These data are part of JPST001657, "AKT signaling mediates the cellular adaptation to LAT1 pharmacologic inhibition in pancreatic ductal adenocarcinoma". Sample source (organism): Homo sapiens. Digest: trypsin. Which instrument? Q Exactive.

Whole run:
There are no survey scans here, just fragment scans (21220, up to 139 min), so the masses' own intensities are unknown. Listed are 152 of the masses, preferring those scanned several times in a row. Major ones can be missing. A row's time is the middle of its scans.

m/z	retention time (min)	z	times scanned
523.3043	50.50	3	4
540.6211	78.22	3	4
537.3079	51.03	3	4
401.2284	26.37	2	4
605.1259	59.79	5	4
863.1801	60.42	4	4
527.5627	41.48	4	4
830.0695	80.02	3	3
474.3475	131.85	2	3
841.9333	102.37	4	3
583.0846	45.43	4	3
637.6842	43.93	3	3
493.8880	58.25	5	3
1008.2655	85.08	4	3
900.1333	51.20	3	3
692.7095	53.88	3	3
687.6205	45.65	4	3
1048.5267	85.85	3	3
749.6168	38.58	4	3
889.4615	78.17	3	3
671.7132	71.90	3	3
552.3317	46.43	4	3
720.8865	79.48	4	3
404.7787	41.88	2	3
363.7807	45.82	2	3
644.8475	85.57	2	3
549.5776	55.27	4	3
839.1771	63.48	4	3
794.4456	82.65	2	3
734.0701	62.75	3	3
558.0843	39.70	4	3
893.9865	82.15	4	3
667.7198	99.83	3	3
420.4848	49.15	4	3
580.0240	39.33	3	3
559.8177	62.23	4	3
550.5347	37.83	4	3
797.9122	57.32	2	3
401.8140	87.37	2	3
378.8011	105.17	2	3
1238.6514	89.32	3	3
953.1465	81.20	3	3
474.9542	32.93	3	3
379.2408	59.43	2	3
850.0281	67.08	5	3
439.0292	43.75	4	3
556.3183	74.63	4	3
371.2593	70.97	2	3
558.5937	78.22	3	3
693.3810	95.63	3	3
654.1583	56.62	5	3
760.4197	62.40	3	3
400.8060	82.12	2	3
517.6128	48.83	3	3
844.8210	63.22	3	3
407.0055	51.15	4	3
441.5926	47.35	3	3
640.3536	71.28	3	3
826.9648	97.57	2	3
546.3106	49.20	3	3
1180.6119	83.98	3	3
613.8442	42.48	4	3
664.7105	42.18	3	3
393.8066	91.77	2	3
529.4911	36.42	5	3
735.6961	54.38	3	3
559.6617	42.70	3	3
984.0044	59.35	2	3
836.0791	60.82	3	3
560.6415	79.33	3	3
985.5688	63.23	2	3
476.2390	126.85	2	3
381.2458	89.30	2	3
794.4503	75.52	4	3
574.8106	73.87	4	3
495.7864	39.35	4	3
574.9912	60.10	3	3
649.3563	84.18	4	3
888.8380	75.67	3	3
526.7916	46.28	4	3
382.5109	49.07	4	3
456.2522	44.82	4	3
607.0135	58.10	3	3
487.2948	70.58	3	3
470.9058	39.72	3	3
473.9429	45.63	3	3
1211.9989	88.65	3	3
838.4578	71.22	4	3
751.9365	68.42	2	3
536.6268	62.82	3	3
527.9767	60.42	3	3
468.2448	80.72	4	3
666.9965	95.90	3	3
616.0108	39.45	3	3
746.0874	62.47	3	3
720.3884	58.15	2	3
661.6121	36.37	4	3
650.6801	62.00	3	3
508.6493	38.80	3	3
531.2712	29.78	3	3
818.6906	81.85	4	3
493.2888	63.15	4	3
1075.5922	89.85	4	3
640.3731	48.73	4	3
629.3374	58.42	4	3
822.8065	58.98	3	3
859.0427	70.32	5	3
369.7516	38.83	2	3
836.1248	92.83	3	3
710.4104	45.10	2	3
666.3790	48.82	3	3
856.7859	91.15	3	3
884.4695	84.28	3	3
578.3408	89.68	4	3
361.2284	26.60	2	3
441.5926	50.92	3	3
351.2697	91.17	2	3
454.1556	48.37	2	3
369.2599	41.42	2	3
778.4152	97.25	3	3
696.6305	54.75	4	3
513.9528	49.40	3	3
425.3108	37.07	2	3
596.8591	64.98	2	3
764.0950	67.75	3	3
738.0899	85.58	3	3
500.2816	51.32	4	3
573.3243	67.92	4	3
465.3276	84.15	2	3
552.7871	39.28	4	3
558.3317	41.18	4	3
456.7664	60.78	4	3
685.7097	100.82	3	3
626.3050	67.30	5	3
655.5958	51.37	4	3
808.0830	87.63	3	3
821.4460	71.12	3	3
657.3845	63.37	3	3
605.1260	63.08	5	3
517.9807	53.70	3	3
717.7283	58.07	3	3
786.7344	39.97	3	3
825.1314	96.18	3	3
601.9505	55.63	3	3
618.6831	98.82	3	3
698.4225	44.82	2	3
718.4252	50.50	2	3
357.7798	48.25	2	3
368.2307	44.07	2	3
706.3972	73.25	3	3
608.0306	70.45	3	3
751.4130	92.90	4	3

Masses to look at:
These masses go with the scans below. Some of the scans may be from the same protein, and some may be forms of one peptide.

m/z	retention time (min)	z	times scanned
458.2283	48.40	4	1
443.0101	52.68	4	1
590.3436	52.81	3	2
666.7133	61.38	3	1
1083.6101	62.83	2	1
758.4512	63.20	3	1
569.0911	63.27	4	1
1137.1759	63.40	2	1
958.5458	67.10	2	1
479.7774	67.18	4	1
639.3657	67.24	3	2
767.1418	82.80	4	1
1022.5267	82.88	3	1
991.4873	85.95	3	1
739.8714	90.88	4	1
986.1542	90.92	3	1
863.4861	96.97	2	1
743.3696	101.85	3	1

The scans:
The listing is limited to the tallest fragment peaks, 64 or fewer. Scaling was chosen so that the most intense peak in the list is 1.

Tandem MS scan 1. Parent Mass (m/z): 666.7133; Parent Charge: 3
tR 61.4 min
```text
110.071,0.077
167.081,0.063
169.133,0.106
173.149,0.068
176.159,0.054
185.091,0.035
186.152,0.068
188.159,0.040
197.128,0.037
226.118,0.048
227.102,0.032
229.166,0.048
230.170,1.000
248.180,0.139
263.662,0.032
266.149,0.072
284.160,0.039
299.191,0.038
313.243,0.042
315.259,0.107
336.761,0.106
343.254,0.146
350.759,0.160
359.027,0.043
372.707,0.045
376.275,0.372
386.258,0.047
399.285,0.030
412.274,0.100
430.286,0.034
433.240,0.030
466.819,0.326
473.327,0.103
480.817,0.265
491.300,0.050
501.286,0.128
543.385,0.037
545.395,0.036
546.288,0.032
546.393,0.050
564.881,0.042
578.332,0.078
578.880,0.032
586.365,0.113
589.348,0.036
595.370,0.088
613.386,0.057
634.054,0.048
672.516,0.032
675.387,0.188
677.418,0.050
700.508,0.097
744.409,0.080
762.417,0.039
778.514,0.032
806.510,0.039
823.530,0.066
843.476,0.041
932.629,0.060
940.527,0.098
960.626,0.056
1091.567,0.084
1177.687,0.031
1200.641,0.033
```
Ranking:
#1 [+229.1629]-LK[+229.1629]PYPVS[+79.9663]PSDK[+229.1629] [99%]
From: Isoleucine--tRNA ligase, cytoplasmic (IARS1, P41252)
Assignments: 230.17 = cleaved tag | 315.26 = a1 | 343.25 = b1 | 350.76 = b2²⁺ | 372.71 = y5-H3PO4²⁺ | 376.28 = y1 | 399.29 = b3²⁺ | 480.82 = b4²⁺ | 491.30 = y2 | 578.33 = y3 | 578.88 = b6²⁺ | 613.39 = b7-H3PO4²⁺ | 634.05 = precursor-H3PO4³⁺ | 672.52 = a2 | 675.39 = y4 | 700.51 = b2 | 744.41 = y5-H3PO4 | 843.48 = y6-H3PO4 | 932.63 = a4 | 940.53 = y7-H3PO4 | 960.63 = b4 | 1200.64 = y9-H3PO4

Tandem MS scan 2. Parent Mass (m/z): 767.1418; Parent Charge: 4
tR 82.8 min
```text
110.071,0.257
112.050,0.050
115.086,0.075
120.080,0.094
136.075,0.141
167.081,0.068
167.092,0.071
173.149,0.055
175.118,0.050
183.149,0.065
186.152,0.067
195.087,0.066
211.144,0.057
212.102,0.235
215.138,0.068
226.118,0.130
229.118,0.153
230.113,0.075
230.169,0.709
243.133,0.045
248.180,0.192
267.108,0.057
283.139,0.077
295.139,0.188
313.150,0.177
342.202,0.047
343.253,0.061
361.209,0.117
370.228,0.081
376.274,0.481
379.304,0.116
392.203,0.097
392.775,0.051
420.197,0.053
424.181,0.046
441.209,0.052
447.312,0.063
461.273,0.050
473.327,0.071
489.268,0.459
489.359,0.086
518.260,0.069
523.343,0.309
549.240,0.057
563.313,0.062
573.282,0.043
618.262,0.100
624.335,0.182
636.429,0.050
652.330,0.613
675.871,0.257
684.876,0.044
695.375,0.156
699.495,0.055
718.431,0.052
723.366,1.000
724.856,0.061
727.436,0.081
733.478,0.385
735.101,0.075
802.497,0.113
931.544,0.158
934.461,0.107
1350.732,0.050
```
Ranking:
#1 [+229.1629]-MQYAPNTQVEILPQGHES[+79.9663]PIFK[+229.1629] [99%]
From: Macrophage-capping protein (CAPG, P40121)
Assignments: 110.07 = immonium H | 120.08 = immonium F | 136.08 = immonium Y | 167.09 = internal-GH-CO | 183.15 = internal-LP-CO | 195.09 = internal-GH | 211.14 = internal-LP | 212.10 = internal-PN | 215.14 = internal-EI-CO | 226.12 = internal-PQ | 229.12 = internal-VE | 230.11 = internal-TQ | 230.17 = cleaved tag | 243.13 = internal-EI | 267.11 = internal-HE | 283.14 = internal-APN | 295.14 = internal-PNT-H2O | 313.15 = internal-PNT | 342.20 = internal-VEI | 361.21 = b1 | 376.27 = y1 | 420.20 = internal-PQGH | 441.21 = internal-PNTQ | 461.27 = a2 | 489.27 = b2 | 523.34 = y2 | 549.24 = internal-PQGHE | 563.31 = y8-H3PO4²⁺ | 624.34 = a3 | 636.43 = y3 | 652.33 = b3 | 675.87 = y10-H3PO4²⁺ | 695.38 = a4 | 723.37 = b4 | 724.86 = y10²⁺ | 733.48 = y4 | 802.50 = y5-H3PO4 | 931.54 = y6-H3PO4 | 934.46 = b6 | 1350.73 = y10-H3PO4

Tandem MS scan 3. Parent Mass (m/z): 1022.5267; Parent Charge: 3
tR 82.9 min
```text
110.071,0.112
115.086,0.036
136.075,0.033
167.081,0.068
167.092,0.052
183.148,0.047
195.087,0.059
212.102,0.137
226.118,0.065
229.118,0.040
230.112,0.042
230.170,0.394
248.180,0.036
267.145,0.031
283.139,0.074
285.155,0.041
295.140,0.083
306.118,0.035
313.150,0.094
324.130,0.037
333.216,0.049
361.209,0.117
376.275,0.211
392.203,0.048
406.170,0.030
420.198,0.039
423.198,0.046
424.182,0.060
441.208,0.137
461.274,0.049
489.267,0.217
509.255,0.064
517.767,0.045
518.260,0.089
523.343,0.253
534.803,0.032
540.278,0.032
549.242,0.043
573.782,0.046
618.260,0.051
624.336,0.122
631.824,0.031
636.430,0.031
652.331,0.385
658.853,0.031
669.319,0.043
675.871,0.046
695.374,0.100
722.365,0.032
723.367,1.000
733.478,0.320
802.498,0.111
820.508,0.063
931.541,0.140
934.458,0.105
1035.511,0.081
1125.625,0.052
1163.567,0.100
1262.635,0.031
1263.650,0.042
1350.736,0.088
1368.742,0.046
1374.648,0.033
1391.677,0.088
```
Same neutral mass as scan 2, at another charge and at about the same time. Shared peaks include scan 2's b2, b3, b4, b6, y1, y2, y3 and y4.
Ranking:
#1 [+229.1629]-MQYAPNTQVEILPQGHES[+79.9663]PIFK[+229.1629] [99%]
From: Macrophage-capping protein (CAPG, P40121)
Assignments: 110.07 = immonium H | 136.08 = immonium Y | 167.09 = internal-GH-CO | 195.09 = internal-GH | 212.10 = internal-PN | 226.12 = internal-PQ | 229.12 = internal-VE | 230.11 = internal-TQ | 230.17 = cleaved tag | 283.14 = internal-APN | 295.14 = internal-PNT-H2O | 306.12 = internal-GHE-H2O | 313.15 = internal-PNT | 324.13 = internal-GHE | 333.22 = a1 | 361.21 = b1 | 376.28 = y1 | 420.20 = internal-PQGH | 441.21 = internal-PNTQ | 461.27 = a2 | 489.27 = b2 | 523.34 = y2 | 534.80 = y7-H3PO4²⁺ | 540.28 = internal-PNTQV | 549.24 = internal-PQGHE | 624.34 = a3 | 636.43 = y3 | 652.33 = b3 | 669.32 = internal-PNTQVE | 675.87 = y10-H3PO4²⁺ | 695.37 = a4 | 723.37 = b4 | 733.48 = y4 | 802.50 = y5-H3PO4 | 931.54 = y6-H3PO4 | 934.46 = b6 | 1035.51 = b7 | 1125.63 = y8-H3PO4 | 1163.57 = b8 | 1262.64 = b9 | 1350.74 = y10-H3PO4 | 1374.65 = b10-NH3 | 1391.68 = b10

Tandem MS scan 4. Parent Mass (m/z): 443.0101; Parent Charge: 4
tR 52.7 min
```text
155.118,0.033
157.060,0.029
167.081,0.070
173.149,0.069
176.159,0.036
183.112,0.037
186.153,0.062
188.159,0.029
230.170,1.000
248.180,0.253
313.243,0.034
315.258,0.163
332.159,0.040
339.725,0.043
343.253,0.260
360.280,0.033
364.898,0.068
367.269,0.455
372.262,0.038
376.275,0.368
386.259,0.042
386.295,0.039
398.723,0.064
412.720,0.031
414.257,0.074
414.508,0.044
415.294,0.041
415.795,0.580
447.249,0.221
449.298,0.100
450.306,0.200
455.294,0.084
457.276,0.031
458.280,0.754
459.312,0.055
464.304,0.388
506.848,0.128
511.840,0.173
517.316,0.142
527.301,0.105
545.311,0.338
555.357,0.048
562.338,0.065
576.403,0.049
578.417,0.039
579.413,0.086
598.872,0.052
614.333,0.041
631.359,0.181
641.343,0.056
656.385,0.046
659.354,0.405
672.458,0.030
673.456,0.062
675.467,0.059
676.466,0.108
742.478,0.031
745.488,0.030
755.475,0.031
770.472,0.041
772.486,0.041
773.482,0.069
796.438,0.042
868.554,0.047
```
Ranking:
#1 [+229.1629]-IDSNIS[+79.9663]PK[+229.1629]K[+229.1629] [99%]
From: ESF1 homolog (ESF1, Q9H501)
Assignments: 230.17 = cleaved tag | 315.26 = a1 | 343.25 = b1 | 367.27 = y2²⁺ | 376.28 = y1 | 415.80 = y3²⁺ | 450.31 = y4-H3PO4²⁺ | 458.28 = b2 | 506.85 = y5-H3PO4²⁺ | 517.32 = a3 | 527.30 = b3-H2O | 545.31 = b3 | 631.36 = a4 | 641.34 = b4-H2O | 659.35 = b4

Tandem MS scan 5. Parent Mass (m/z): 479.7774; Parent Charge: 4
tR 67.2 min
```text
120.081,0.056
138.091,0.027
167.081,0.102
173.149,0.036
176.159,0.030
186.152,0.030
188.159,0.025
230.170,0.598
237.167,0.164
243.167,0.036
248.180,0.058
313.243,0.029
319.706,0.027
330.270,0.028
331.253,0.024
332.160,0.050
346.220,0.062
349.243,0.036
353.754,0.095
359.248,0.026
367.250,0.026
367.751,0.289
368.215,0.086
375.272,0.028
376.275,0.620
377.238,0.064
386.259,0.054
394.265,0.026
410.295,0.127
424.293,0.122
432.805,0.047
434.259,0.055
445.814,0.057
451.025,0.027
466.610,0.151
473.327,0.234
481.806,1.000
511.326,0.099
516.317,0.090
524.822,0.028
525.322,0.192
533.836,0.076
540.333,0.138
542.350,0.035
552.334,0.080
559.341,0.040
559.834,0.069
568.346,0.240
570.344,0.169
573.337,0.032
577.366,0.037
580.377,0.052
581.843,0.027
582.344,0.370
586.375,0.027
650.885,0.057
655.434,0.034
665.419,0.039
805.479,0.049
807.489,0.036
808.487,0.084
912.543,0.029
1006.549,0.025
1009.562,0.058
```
Ranking:
#1 [+229.1629]-FK[+229.1629]IDSNIS[+79.9663]PK[+229.1629] [95%]
From: ESF1 homolog (ESF1, Q9H501)
Assignments: 120.08 = immonium F | 230.17 = cleaved tag | 237.17 = y2²⁺ | 349.24 = a1 | 359.25 = y1-NH3 | 367.75 = b2²⁺ | 376.28 = y1 | 377.24 = b1 | 424.29 = b3²⁺ | 473.33 = y2 | 481.81 = b4²⁺ | 516.32 = b5-H2O²⁺ | 525.32 = b5²⁺ | 542.35 = y3-H3PO4 | 573.34 = b6-H2O²⁺ | 582.34 = b6²⁺ | 586.38 = internal-K[+229.1629]ID | 655.43 = y4-H3PO4

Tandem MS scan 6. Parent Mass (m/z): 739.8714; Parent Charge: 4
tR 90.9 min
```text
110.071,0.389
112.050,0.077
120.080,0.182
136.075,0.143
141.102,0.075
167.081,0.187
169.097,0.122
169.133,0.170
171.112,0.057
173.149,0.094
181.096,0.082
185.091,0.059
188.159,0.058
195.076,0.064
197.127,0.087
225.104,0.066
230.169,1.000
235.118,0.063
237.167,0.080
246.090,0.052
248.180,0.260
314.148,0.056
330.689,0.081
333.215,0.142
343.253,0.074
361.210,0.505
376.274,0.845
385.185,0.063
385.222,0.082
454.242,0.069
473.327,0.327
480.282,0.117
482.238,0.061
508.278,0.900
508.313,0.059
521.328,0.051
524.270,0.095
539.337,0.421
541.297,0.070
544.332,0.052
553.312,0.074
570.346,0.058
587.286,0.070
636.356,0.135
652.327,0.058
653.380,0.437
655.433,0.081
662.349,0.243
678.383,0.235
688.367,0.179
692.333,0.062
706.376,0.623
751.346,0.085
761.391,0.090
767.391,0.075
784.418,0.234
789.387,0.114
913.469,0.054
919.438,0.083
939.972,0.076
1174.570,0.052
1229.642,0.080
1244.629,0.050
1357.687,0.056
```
Ranking:
#1 [+229.1629]-MFPTPPSLEQHPAFS[+79.9663]PVMNYK[+229.1629] [95%]
From: Mediator of RNA polymerase II transcription subunit 13-like (MED13L, Q71F56)
Assignments: 110.07 = immonium H | 120.08 = immonium F | 136.08 = immonium Y | 141.10 = internal-PA-CO | 167.08 = internal-PS-H2O | 169.10 = internal-PA | 169.13 = internal-PV-CO | 185.09 = internal-PS | 197.13 = internal-PV | 230.17 = cleaved tag | 235.12 = internal-HP | 246.09 = internal-MN | 333.22 = a1 | 361.21 = b1 | 376.27 = y1 | 480.28 = a2 | 508.28 = b2 | 521.33 = y2-H2O | 524.27 = internal-PPSLE | 539.34 = y2 | 636.36 = y3-NH3 | 652.33 = internal-PPSLEQ | 653.38 = y3 | 678.38 = a4 | 688.37 = b4-H2O | 692.33 = internal-PSLEQH | 706.38 = b4 | 767.39 = y4-NH3 | 784.42 = y4 | 939.97 = b15-H3PO4²⁺ | 1229.64 = b9 | 1357.69 = b10

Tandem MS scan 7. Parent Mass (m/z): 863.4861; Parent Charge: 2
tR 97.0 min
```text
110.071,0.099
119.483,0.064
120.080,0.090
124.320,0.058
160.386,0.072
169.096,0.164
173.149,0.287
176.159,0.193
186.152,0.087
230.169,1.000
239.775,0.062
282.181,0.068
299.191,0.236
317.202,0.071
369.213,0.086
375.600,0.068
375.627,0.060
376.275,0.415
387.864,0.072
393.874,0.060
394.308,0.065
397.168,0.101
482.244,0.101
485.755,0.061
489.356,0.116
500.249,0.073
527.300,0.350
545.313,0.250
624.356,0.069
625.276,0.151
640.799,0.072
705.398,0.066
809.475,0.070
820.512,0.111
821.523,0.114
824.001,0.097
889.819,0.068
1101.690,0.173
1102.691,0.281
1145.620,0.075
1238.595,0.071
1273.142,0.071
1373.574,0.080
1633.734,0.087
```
Ranking:
#1 [+229.1629]-S[+79.9663]IDPALSMLIK[+229.1629] [99%]
From: ESF1 homolog (ESF1, Q9H501)
Assignments: 230.17 = cleaved tag | 282.18 = internal-PAL | 369.21 = internal-PALS | 376.28 = y1 | 397.17 = b1 | 489.36 = y2 | 500.25 = internal-PALSM | 527.30 = b3-H3PO4 | 624.36 = b4-H3PO4 | 625.28 = b3 | 820.51 = y5 | 821.52 = y5 iso1 | 1101.69 = y8

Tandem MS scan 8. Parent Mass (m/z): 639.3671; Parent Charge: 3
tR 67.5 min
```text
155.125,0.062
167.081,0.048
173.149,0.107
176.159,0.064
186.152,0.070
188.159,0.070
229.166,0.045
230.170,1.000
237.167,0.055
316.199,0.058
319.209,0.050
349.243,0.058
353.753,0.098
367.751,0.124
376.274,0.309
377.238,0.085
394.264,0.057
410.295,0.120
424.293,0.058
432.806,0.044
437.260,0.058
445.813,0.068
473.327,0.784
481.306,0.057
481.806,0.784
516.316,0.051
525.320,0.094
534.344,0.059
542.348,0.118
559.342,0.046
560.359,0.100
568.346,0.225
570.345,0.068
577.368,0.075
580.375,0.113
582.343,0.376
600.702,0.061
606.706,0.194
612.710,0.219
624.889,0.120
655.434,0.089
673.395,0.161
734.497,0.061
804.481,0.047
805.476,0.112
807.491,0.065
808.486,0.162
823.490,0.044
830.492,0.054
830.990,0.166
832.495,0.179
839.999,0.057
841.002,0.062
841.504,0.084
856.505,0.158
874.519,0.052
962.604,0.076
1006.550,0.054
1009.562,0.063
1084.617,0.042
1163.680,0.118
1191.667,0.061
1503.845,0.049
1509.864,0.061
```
The same neutral mass as scan 5, at another charge and at about the same time. The peaks in common include that scan's b2²⁺, b3²⁺, b4²⁺, b5²⁺, b6²⁺, y1, y2 and y2²⁺.
Ranking:
#1 [+229.1629]-FK[+229.1629]IDSNIS[+79.9663]PK[+229.1629] [99%]
From: ESF1 homolog (ESF1, Q9H501)
Assignments: 230.17 = cleaved tag | 237.17 = y2²⁺ | 349.24 = a1 | 367.75 = b2²⁺ | 376.27 = y1 | 377.24 = b1 | 424.29 = b3²⁺ | 473.33 = y2 | 481.81 = b4²⁺ | 516.32 = b5-H2O²⁺ | 525.32 = b5²⁺ | 542.35 = y3-H3PO4 | 582.34 = b6²⁺ | 606.71 = precursor-H3PO4³⁺ | 655.43 = y4-H3PO4 | 673.40 = b8-H3PO4²⁺ | 734.50 = b2 | 856.51 = y6-H3PO4 | 962.60 = b4 | 1084.62 = y8-H3PO4 | 1163.68 = b6

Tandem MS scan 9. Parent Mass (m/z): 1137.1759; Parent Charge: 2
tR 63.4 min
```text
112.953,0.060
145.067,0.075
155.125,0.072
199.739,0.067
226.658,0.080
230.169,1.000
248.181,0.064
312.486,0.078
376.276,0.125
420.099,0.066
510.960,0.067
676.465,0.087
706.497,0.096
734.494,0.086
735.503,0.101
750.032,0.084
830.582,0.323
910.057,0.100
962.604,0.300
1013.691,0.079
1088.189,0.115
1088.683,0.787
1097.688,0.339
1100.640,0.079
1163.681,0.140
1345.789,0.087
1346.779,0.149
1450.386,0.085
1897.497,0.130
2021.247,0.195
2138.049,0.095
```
Compared with scan 5, the neutral mass is about 357.26 Da heavier. The peaks in common include scan 5's y1. Shifted by that mass: scan 5's b1 to 734.49 (b2 here), y2 to 830.58 (y3 here).
Ranking:
#1 [+229.1629]-FK[+229.1629]IDSNIS[+79.9663]PK[+229.1629]K[+229.1629] [95%]
From: ESF1 homolog (ESF1, Q9H501)
Assignments: 230.17 = cleaved tag | 376.28 = y1 | 706.50 = a2 | 734.49 = b2 | 830.58 = y3 | 962.60 = b4 | 1088.19 = precursor-H3PO4²⁺ | 1163.68 = b6 | 1345.79 = b8-H3PO4

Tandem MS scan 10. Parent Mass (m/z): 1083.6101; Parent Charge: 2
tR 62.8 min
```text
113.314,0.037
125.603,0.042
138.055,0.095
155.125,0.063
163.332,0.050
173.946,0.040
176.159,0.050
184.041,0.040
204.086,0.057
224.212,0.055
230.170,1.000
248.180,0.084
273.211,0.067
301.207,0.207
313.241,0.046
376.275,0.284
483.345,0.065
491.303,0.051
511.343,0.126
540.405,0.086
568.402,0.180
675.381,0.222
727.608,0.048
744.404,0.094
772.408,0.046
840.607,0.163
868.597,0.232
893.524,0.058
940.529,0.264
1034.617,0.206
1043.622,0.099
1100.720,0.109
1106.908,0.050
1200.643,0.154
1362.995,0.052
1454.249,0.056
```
Relative to scan 1, the neutral mass is about 168.09 Da heavier. Recurring here: that scan's y1, y2 and y4. Moved by the same mass: that scan's b1 to 511.34 (b3 here), b2 to 868.60 (b4 here).
Ranking:
#1 [+229.1629]-APLK[+229.1629]PYPVS[+79.9663]PSDK[+229.1629] [98%]
From: Isoleucine--tRNA ligase, cytoplasmic (IARS1, P41252)
Assignments: 230.17 = cleaved tag | 273.21 = a1 | 301.21 = b1 | 376.28 = y1 | 483.35 = a3 | 491.30 = y2 | 511.34 = b3 | 568.40 = internal-PLK[+229.1629] | 675.38 = y4 | 744.40 = y5-H3PO4 | 840.61 = a4 | 868.60 = b4 | 940.53 = y7-H3PO4 | 1034.62 = precursor-H3PO4²⁺ | 1200.64 = y9-H3PO4

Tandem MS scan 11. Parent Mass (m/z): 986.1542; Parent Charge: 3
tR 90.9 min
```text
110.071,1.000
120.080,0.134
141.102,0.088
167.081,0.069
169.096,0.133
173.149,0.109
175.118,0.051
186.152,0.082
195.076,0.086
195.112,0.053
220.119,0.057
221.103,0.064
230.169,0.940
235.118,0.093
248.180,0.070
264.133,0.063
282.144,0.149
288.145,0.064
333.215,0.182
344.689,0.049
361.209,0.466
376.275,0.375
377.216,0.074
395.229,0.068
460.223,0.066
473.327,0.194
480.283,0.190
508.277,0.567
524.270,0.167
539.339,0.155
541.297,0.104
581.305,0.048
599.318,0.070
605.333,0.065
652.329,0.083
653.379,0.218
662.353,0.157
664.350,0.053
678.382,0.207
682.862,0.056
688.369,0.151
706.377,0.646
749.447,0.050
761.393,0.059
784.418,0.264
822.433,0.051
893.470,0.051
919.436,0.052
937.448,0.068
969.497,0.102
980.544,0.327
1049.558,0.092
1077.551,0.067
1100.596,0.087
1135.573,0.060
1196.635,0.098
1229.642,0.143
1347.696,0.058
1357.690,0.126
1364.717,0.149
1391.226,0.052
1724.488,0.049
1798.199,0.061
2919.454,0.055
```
The same neutral mass as scan 6, at another charge and at about the same time. The peaks in common include that scan's b2, b4, b9, b10, y1, y2, y3 and y4.
Ranking:
#1 [+229.1629]-MFPTPPSLEQHPAFS[+79.9663]PVMNYK[+229.1629] [99%]
From: Mediator of RNA polymerase II transcription subunit 13-like (MED13L, Q71F56)
Assignments: 110.07 = immonium H | 120.08 = immonium F | 141.10 = internal-PA-CO | 169.10 = internal-PA | 195.11 = internal-PP | 230.17 = cleaved tag | 235.12 = internal-HP | 264.13 = internal-PPS-H2O | 282.14 = internal-PPS | 333.22 = a1 | 361.21 = b1 | 376.28 = y1 | 395.23 = internal-PPSL | 480.28 = a2 | 508.28 = b2 | 524.27 = internal-PPSLE | 539.34 = y2 | 605.33 = b3 | 652.33 = internal-PPSLEQ | 653.38 = y3 | 678.38 = a4 | 682.86 = y10-H3PO4²⁺ | 688.37 = b4-H2O | 706.38 = b4 | 784.42 = y4 | 969.50 = b7-H2O | 980.54 = y6 | 1049.56 = y7-H3PO4 | 1100.60 = b8 | 1196.64 = y8-H3PO4 | 1229.64 = b9 | 1357.69 = b10 | 1364.72 = y10-H3PO4

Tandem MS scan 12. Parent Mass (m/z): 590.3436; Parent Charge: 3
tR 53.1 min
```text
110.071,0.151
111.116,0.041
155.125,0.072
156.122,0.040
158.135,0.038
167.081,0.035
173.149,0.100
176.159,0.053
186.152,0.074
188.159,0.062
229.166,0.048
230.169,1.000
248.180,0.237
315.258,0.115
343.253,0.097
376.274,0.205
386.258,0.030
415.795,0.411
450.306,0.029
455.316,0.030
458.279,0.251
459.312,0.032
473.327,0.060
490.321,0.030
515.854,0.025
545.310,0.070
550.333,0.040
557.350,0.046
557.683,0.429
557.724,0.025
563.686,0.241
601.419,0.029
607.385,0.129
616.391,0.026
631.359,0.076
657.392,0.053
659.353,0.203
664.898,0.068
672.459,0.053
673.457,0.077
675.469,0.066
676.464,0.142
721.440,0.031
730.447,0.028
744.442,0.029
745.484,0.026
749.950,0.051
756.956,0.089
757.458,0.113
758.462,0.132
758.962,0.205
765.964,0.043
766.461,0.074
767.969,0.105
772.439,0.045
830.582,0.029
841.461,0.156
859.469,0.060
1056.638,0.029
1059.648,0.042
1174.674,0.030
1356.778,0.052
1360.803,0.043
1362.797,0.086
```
The same neutral mass as scan 4, at another charge and at about the same time. Recurring here: scan 4's b1, b2, b3, b4, y1 and y3²⁺.
Ranking:
#1 [+229.1629]-IDSNIS[+79.9663]PK[+229.1629]K[+229.1629] [99%]
From: ESF1 homolog (ESF1, Q9H501)
Assignments: 230.17 = cleaved tag | 315.26 = a1 | 343.25 = b1 | 376.27 = y1 | 415.80 = y3²⁺ | 450.31 = y4-H3PO4²⁺ | 458.28 = b2 | 545.31 = b3 | 557.68 = precursor-H3PO4³⁺ | 607.39 = y7-H3PO4²⁺ | 631.36 = a4 | 659.35 = b4 | 664.90 = y8-H3PO4²⁺ | 744.44 = a5 | 772.44 = b5 | 830.58 = y3 | 841.46 = b6-H3PO4

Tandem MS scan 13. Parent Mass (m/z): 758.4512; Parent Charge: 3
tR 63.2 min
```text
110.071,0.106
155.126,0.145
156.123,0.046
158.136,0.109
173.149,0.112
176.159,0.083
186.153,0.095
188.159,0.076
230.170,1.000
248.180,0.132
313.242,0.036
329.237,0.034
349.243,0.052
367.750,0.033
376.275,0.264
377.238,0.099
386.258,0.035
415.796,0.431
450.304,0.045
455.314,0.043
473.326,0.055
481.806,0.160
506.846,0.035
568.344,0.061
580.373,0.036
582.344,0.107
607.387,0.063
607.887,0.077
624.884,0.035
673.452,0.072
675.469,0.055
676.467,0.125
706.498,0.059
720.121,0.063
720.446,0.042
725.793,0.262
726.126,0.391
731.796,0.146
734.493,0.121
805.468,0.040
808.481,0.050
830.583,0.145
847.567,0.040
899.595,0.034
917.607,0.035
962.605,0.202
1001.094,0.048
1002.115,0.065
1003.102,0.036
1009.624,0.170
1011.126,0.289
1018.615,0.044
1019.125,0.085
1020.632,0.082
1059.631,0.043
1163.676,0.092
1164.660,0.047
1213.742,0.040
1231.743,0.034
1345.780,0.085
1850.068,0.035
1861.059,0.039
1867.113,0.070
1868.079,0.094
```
Same neutral mass as scan 9, in a different charge state and at about the same time. Recurring here: scan 9's b2, b4, b6, y1 and y3.
Ranking:
#1 [+229.1629]-FK[+229.1629]IDSNIS[+79.9663]PK[+229.1629]K[+229.1629] [99%]
From: ESF1 homolog (ESF1, Q9H501)
Assignments: 230.17 = cleaved tag | 349.24 = a1 | 367.75 = b2²⁺ | 376.28 = y1 | 377.24 = b1 | 415.80 = y3²⁺ | 450.30 = y4-H3PO4²⁺ | 481.81 = b4²⁺ | 506.85 = y5-H3PO4²⁺ | 582.34 = b6²⁺ | 607.39 = y7-H3PO4²⁺ | 607.89 = y7-H3PO4²⁺ iso1 | 706.50 = a2 | 725.79 = precursor-H3PO4³⁺ | 726.13 = precursor-H3PO4³⁺ iso1 | 734.49 = b2 | 830.58 = y3 | 962.61 = b4 | 1163.68 = b6 | 1345.78 = b8-H3PO4

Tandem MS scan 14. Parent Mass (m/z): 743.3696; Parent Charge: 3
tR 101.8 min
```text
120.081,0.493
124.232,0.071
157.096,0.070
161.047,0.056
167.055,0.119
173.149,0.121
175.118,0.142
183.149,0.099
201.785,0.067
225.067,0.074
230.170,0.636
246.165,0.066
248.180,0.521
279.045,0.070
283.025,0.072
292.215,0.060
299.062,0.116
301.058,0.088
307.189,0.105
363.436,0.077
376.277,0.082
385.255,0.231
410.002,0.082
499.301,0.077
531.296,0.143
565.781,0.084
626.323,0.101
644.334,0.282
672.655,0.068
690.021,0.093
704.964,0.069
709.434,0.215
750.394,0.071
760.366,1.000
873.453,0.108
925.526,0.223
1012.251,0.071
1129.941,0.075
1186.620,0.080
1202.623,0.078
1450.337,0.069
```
Ranking:
#1 [+229.1629]-ATENDIANFFS[+79.9663]PLNPIR [99%]
From: Heterogeneous nuclear ribonucleoprotein H3 (HNRNPH3, P31942)
Assignments: 120.08 = immonium F | 175.12 = y1 | 230.17 = cleaved tag | 385.26 = y3 | 499.30 = y4 | 531.30 = b3 | 709.43 = y6 | 760.37 = b5 | 873.45 = b6 | 925.53 = y8-H3PO4

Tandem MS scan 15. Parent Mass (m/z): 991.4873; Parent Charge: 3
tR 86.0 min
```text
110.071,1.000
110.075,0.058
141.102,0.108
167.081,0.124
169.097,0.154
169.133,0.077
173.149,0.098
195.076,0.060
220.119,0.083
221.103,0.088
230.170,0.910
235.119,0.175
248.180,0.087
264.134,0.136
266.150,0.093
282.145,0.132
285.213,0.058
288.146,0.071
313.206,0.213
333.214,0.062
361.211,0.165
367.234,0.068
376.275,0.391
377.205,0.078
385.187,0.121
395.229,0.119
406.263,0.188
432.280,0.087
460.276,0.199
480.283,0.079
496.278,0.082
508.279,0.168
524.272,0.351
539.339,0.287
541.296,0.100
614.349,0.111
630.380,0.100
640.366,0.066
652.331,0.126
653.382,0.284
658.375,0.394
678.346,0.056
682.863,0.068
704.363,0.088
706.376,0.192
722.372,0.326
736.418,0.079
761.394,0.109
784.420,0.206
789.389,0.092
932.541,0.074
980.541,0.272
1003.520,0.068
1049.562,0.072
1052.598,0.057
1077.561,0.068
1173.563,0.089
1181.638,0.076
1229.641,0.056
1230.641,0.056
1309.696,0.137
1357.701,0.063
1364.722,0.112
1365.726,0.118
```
Compared with scan 6, the neutral mass is about 15.98 Da heavier. Shared peaks include scan 6's y1, y2, y3 and y4. Moved by the same mass: that scan's b2 to 524.27, b4 to 722.37.
Ranking:
#1 [+229.1629]-M[+15.9949]FPTPPSLEQHPAFS[+79.9663]PVMNYK[+229.1629] [99%]
From: Mediator of RNA polymerase II transcription subunit 13-like (MED13L, Q71F56)
Assignments: 110.07 = immonium H | 230.17 = cleaved tag | 264.13 = internal-PPS-H2O | 282.15 = internal-PPS | 376.28 = y1 | 377.21 = b1 | 395.23 = internal-PPSL | 460.28 = b2-CH4SO | 496.28 = a2 | 524.27 = b2 | 539.34 = y2 | 652.33 = internal-PPSLEQ | 653.38 = y3 | 658.38 = b4-CH4SO | 682.86 = y10-H3PO4²⁺ | 704.36 = b4-H2O | 722.37 = b4 | 784.42 = y4 | 980.54 = y6 | 1049.56 = y7-H3PO4 | 1052.60 = b8-CH4SO | 1181.64 = b9-CH4SO | 1309.70 = b10-CH4SO | 1364.72 = y10-H3PO4 | 1365.73 = y10-H3PO4 iso1

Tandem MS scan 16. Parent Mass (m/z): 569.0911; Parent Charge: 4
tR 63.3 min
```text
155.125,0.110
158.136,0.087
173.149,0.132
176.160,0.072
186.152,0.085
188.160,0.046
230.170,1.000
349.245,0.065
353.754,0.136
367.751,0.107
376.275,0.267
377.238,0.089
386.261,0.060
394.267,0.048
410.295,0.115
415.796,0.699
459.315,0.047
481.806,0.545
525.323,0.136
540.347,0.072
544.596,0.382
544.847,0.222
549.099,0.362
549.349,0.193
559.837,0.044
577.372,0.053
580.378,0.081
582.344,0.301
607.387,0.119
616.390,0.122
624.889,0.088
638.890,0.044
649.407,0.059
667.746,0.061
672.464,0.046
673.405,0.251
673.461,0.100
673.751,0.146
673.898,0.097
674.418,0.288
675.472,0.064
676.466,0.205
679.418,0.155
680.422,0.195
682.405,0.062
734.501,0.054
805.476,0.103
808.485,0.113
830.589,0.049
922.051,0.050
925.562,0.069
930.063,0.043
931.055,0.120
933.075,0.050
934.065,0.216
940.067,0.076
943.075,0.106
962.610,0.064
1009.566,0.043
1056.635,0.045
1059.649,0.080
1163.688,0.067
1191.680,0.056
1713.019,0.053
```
Same neutral mass as scan 9, at another charge and at about the same time. Shared peaks include scan 9's b2, b4, b6, y1 and y3.
Ranking:
#1 [+229.1629]-FK[+229.1629]IDSNIS[+79.9663]PK[+229.1629]K[+229.1629] [99%]
From: ESF1 homolog (ESF1, Q9H501)
Assignments: 230.17 = cleaved tag | 349.25 = a1 | 367.75 = b2²⁺ | 376.28 = y1 | 377.24 = b1 | 415.80 = y3²⁺ | 481.81 = b4²⁺ | 525.32 = b5²⁺ | 544.60 = precursor-H3PO4⁴⁺ | 544.85 = precursor-H3PO4⁴⁺ iso1 | 582.34 = b6²⁺ | 607.39 = y7-H3PO4²⁺ | 638.89 = b7²⁺ | 673.41 = internal-K[+229.1629]IDS | 734.50 = b2 | 830.59 = y3 | 962.61 = b4 | 1163.69 = b6

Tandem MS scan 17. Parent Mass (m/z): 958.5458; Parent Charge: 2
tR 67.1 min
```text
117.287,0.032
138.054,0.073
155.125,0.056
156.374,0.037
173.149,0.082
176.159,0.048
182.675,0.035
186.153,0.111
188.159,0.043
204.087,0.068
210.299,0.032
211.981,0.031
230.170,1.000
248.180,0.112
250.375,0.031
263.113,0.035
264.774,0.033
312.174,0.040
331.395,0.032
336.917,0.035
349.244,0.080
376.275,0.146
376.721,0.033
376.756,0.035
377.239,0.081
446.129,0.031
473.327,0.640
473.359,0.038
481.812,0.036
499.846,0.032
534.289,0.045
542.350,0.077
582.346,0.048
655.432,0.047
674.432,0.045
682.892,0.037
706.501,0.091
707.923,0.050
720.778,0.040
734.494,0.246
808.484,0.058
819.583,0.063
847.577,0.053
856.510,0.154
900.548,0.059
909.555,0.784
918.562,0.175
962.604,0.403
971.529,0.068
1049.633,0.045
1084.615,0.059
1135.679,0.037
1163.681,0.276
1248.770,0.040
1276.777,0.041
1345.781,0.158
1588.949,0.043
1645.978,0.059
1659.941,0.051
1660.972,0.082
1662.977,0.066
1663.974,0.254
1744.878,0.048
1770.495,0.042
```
The same neutral mass as scan 8, at another charge and at about the same time. Recurring here: that scan's b1, b2, b4, b6, b6²⁺, y1 and y2.
Ranking:
#1 [+229.1629]-FK[+229.1629]IDSNIS[+79.9663]PK[+229.1629] [99%]
From: ESF1 homolog (ESF1, Q9H501)
Assignments: 230.17 = cleaved tag | 349.24 = a1 | 376.28 = y1 | 377.24 = b1 | 473.33 = y2 | 542.35 = y3-H3PO4 | 582.35 = b6²⁺ | 655.43 = y4-H3PO4 | 706.50 = a2 | 734.49 = b2 | 819.58 = a3 | 847.58 = b3 | 856.51 = y6-H3PO4 | 909.56 = precursor-H3PO4²⁺ | 962.60 = b4 | 971.53 = y7-H3PO4 | 1049.63 = b5 | 1084.62 = y8-H3PO4 | 1135.68 = a6 | 1163.68 = b6 | 1248.77 = a7 | 1276.78 = b7 | 1345.78 = b8-H3PO4

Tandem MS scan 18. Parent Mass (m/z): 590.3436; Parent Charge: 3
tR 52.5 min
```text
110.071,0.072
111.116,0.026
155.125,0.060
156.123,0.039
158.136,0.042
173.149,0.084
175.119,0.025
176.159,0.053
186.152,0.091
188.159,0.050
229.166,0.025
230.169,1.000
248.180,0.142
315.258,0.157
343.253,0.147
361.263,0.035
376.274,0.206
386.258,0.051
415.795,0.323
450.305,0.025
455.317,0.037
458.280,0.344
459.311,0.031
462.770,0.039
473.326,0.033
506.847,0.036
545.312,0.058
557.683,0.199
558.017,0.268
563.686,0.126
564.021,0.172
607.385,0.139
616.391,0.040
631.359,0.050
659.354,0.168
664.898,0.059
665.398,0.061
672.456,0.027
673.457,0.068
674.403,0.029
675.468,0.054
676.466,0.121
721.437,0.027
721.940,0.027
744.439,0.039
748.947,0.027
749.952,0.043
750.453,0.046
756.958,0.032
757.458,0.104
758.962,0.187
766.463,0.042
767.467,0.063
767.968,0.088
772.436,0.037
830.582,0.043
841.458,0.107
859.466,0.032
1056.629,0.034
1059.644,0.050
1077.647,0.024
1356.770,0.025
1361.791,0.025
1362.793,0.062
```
The same precursor as scan 12. Shared peaks include scan 12's b1, b2, b3, b4, b5, y1, y3 and y3²⁺.
Ranking:
#1 [+229.1629]-IDSNIS[+79.9663]PK[+229.1629]K[+229.1629] [98%]
From: ESF1 homolog (ESF1, Q9H501)
Assignments: 230.17 = cleaved tag | 315.26 = a1 | 343.25 = b1 | 376.27 = y1 | 415.80 = y3²⁺ | 450.31 = y4-H3PO4²⁺ | 458.28 = b2 | 506.85 = y5-H3PO4²⁺ | 545.31 = b3 | 557.68 = precursor-H3PO4³⁺ | 558.02 = precursor-H3PO4³⁺ iso1 | 607.39 = y7-H3PO4²⁺ | 631.36 = a4 | 659.35 = b4 | 664.90 = y8-H3PO4²⁺ | 665.40 = y8-H3PO4²⁺ iso1 | 744.44 = a5 | 772.44 = b5 | 830.58 = y3 | 841.46 = b6-H3PO4

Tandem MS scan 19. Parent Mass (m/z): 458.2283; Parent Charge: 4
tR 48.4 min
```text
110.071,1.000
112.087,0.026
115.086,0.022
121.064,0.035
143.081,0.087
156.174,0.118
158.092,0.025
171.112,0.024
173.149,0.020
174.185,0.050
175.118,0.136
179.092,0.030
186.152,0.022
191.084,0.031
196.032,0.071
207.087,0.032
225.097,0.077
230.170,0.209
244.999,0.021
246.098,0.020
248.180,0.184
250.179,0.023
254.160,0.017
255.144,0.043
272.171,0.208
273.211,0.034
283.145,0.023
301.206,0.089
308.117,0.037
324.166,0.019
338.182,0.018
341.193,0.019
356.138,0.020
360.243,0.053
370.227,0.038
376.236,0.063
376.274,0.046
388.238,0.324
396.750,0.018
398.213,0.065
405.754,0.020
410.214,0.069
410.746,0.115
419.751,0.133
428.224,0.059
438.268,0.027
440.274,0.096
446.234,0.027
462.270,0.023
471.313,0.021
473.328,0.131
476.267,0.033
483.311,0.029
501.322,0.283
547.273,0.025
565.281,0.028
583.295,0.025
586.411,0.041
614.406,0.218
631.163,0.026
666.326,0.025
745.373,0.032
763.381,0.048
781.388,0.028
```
Ranking:
#1 [+229.1629]-ASLLHSMPTHSS[+79.9663]PR [55%]
#2 [+229.1629]-ASLLHS[+79.9663]MPTHSSPR [40%]
Localization is not certain.
From: CLIP-associating protein 2 (CLASP2, O75122)
Assignments for the first candidate: 110.07 = immonium H | 112.09 = immonium R-NH3 | 158.09 = y1-NH3 | 175.12 = y1 | 207.09 = internal-HS-H2O | 225.10 = internal-HS | 230.17 = cleaved tag | 254.16 = y2-H2O | 255.14 = y2-NH3 | 272.17 = y2 | 273.21 = a1 | 283.15 = y5-H3PO4²⁺ | 301.21 = b1 | 338.18 = internal-LHS | 341.19 = y3-H3PO4 | 356.14 = internal-HSM | 360.24 = a2 | 370.23 = b2-H2O | 376.24 = b5²⁺ | 388.24 = b2 | 410.75 = b6-H2O²⁺ | 419.75 = b6²⁺ | 428.22 = y4-H3PO4 | 473.33 = a3 | 476.27 = b7-H2O²⁺ | 483.31 = b3-H2O | 501.32 = b3 | 565.28 = y5-H3PO4 | 586.41 = a4 | 614.41 = b4 | 666.33 = y6-H3PO4 | 763.38 = y7-H3PO4

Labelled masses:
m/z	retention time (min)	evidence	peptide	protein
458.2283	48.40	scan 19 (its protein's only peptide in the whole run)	[+229.1629]-ASLLHSMPTHSS[+79.9663]PR (site uncertain)	CLASP2 (rests on one peptide)
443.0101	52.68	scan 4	[+229.1629]-IDSNIS[+79.9663]PK[+229.1629]K[+229.1629]	ESF1
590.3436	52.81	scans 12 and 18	[+229.1629]-IDSNIS[+79.9663]PK[+229.1629]K[+229.1629]	ESF1
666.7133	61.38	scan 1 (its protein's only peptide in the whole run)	[+229.1629]-LK[+229.1629]PYPVS[+79.9663]PSDK[+229.1629]	IARS1 (rests on one peptide)
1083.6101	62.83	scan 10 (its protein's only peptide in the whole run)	[+229.1629]-APLK[+229.1629]PYPVS[+79.9663]PSDK[+229.1629]	IARS1 (rests on one peptide)
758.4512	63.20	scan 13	[+229.1629]-FK[+229.1629]IDSNIS[+79.9663]PK[+229.1629]K[+229.1629]	ESF1
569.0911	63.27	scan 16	[+229.1629]-FK[+229.1629]IDSNIS[+79.9663]PK[+229.1629]K[+229.1629]	ESF1
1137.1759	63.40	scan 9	[+229.1629]-FK[+229.1629]IDSNIS[+79.9663]PK[+229.1629]K[+229.1629]	ESF1
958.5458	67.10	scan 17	[+229.1629]-FK[+229.1629]IDSNIS[+79.9663]PK[+229.1629]	ESF1
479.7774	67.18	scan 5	[+229.1629]-FK[+229.1629]IDSNIS[+79.9663]PK[+229.1629]	ESF1
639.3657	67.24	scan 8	[+229.1629]-FK[+229.1629]IDSNIS[+79.9663]PK[+229.1629]	ESF1
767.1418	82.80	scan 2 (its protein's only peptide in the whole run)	[+229.1629]-MQYAPNTQVEILPQGHES[+79.9663]PIFK[+229.1629]	CAPG (rests on one peptide)
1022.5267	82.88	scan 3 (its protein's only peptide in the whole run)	[+229.1629]-MQYAPNTQVEILPQGHES[+79.9663]PIFK[+229.1629]	CAPG (rests on one peptide)
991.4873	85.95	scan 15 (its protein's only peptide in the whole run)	[+229.1629]-M[+15.9949]FPTPPSLEQHPAFS[+79.9663]PVMNYK[+229.1629]	MED13L (rests on one peptide)
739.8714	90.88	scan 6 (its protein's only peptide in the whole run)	[+229.1629]-MFPTPPSLEQHPAFS[+79.9663]PVMNYK[+229.1629]	MED13L (rests on one peptide)
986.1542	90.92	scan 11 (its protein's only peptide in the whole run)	[+229.1629]-MFPTPPSLEQHPAFS[+79.9663]PVMNYK[+229.1629]	MED13L (rests on one peptide)
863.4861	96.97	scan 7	[+229.1629]-S[+79.9663]IDPALSMLIK[+229.1629]	ESF1
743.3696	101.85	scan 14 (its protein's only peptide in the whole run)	[+229.1629]-ATENDIANFFS[+79.9663]PLNPIR	HNRNPH3 (rests on one peptide)

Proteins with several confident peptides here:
- Scans 1 and 10: 2 peptides of Isoleucine--tRNA ligase, cytoplasmic (IARS1, P41252). These scans cover residues 1039-1051 of its 1262 residues.
- Scans 4, 5, 7, 8, 9, 12, 13, 16, 17 and 18: 4 peptides of ESF1 homolog (ESF1, Q9H501). These scans cover residues 146-156 and 823-833 of its 851 residues.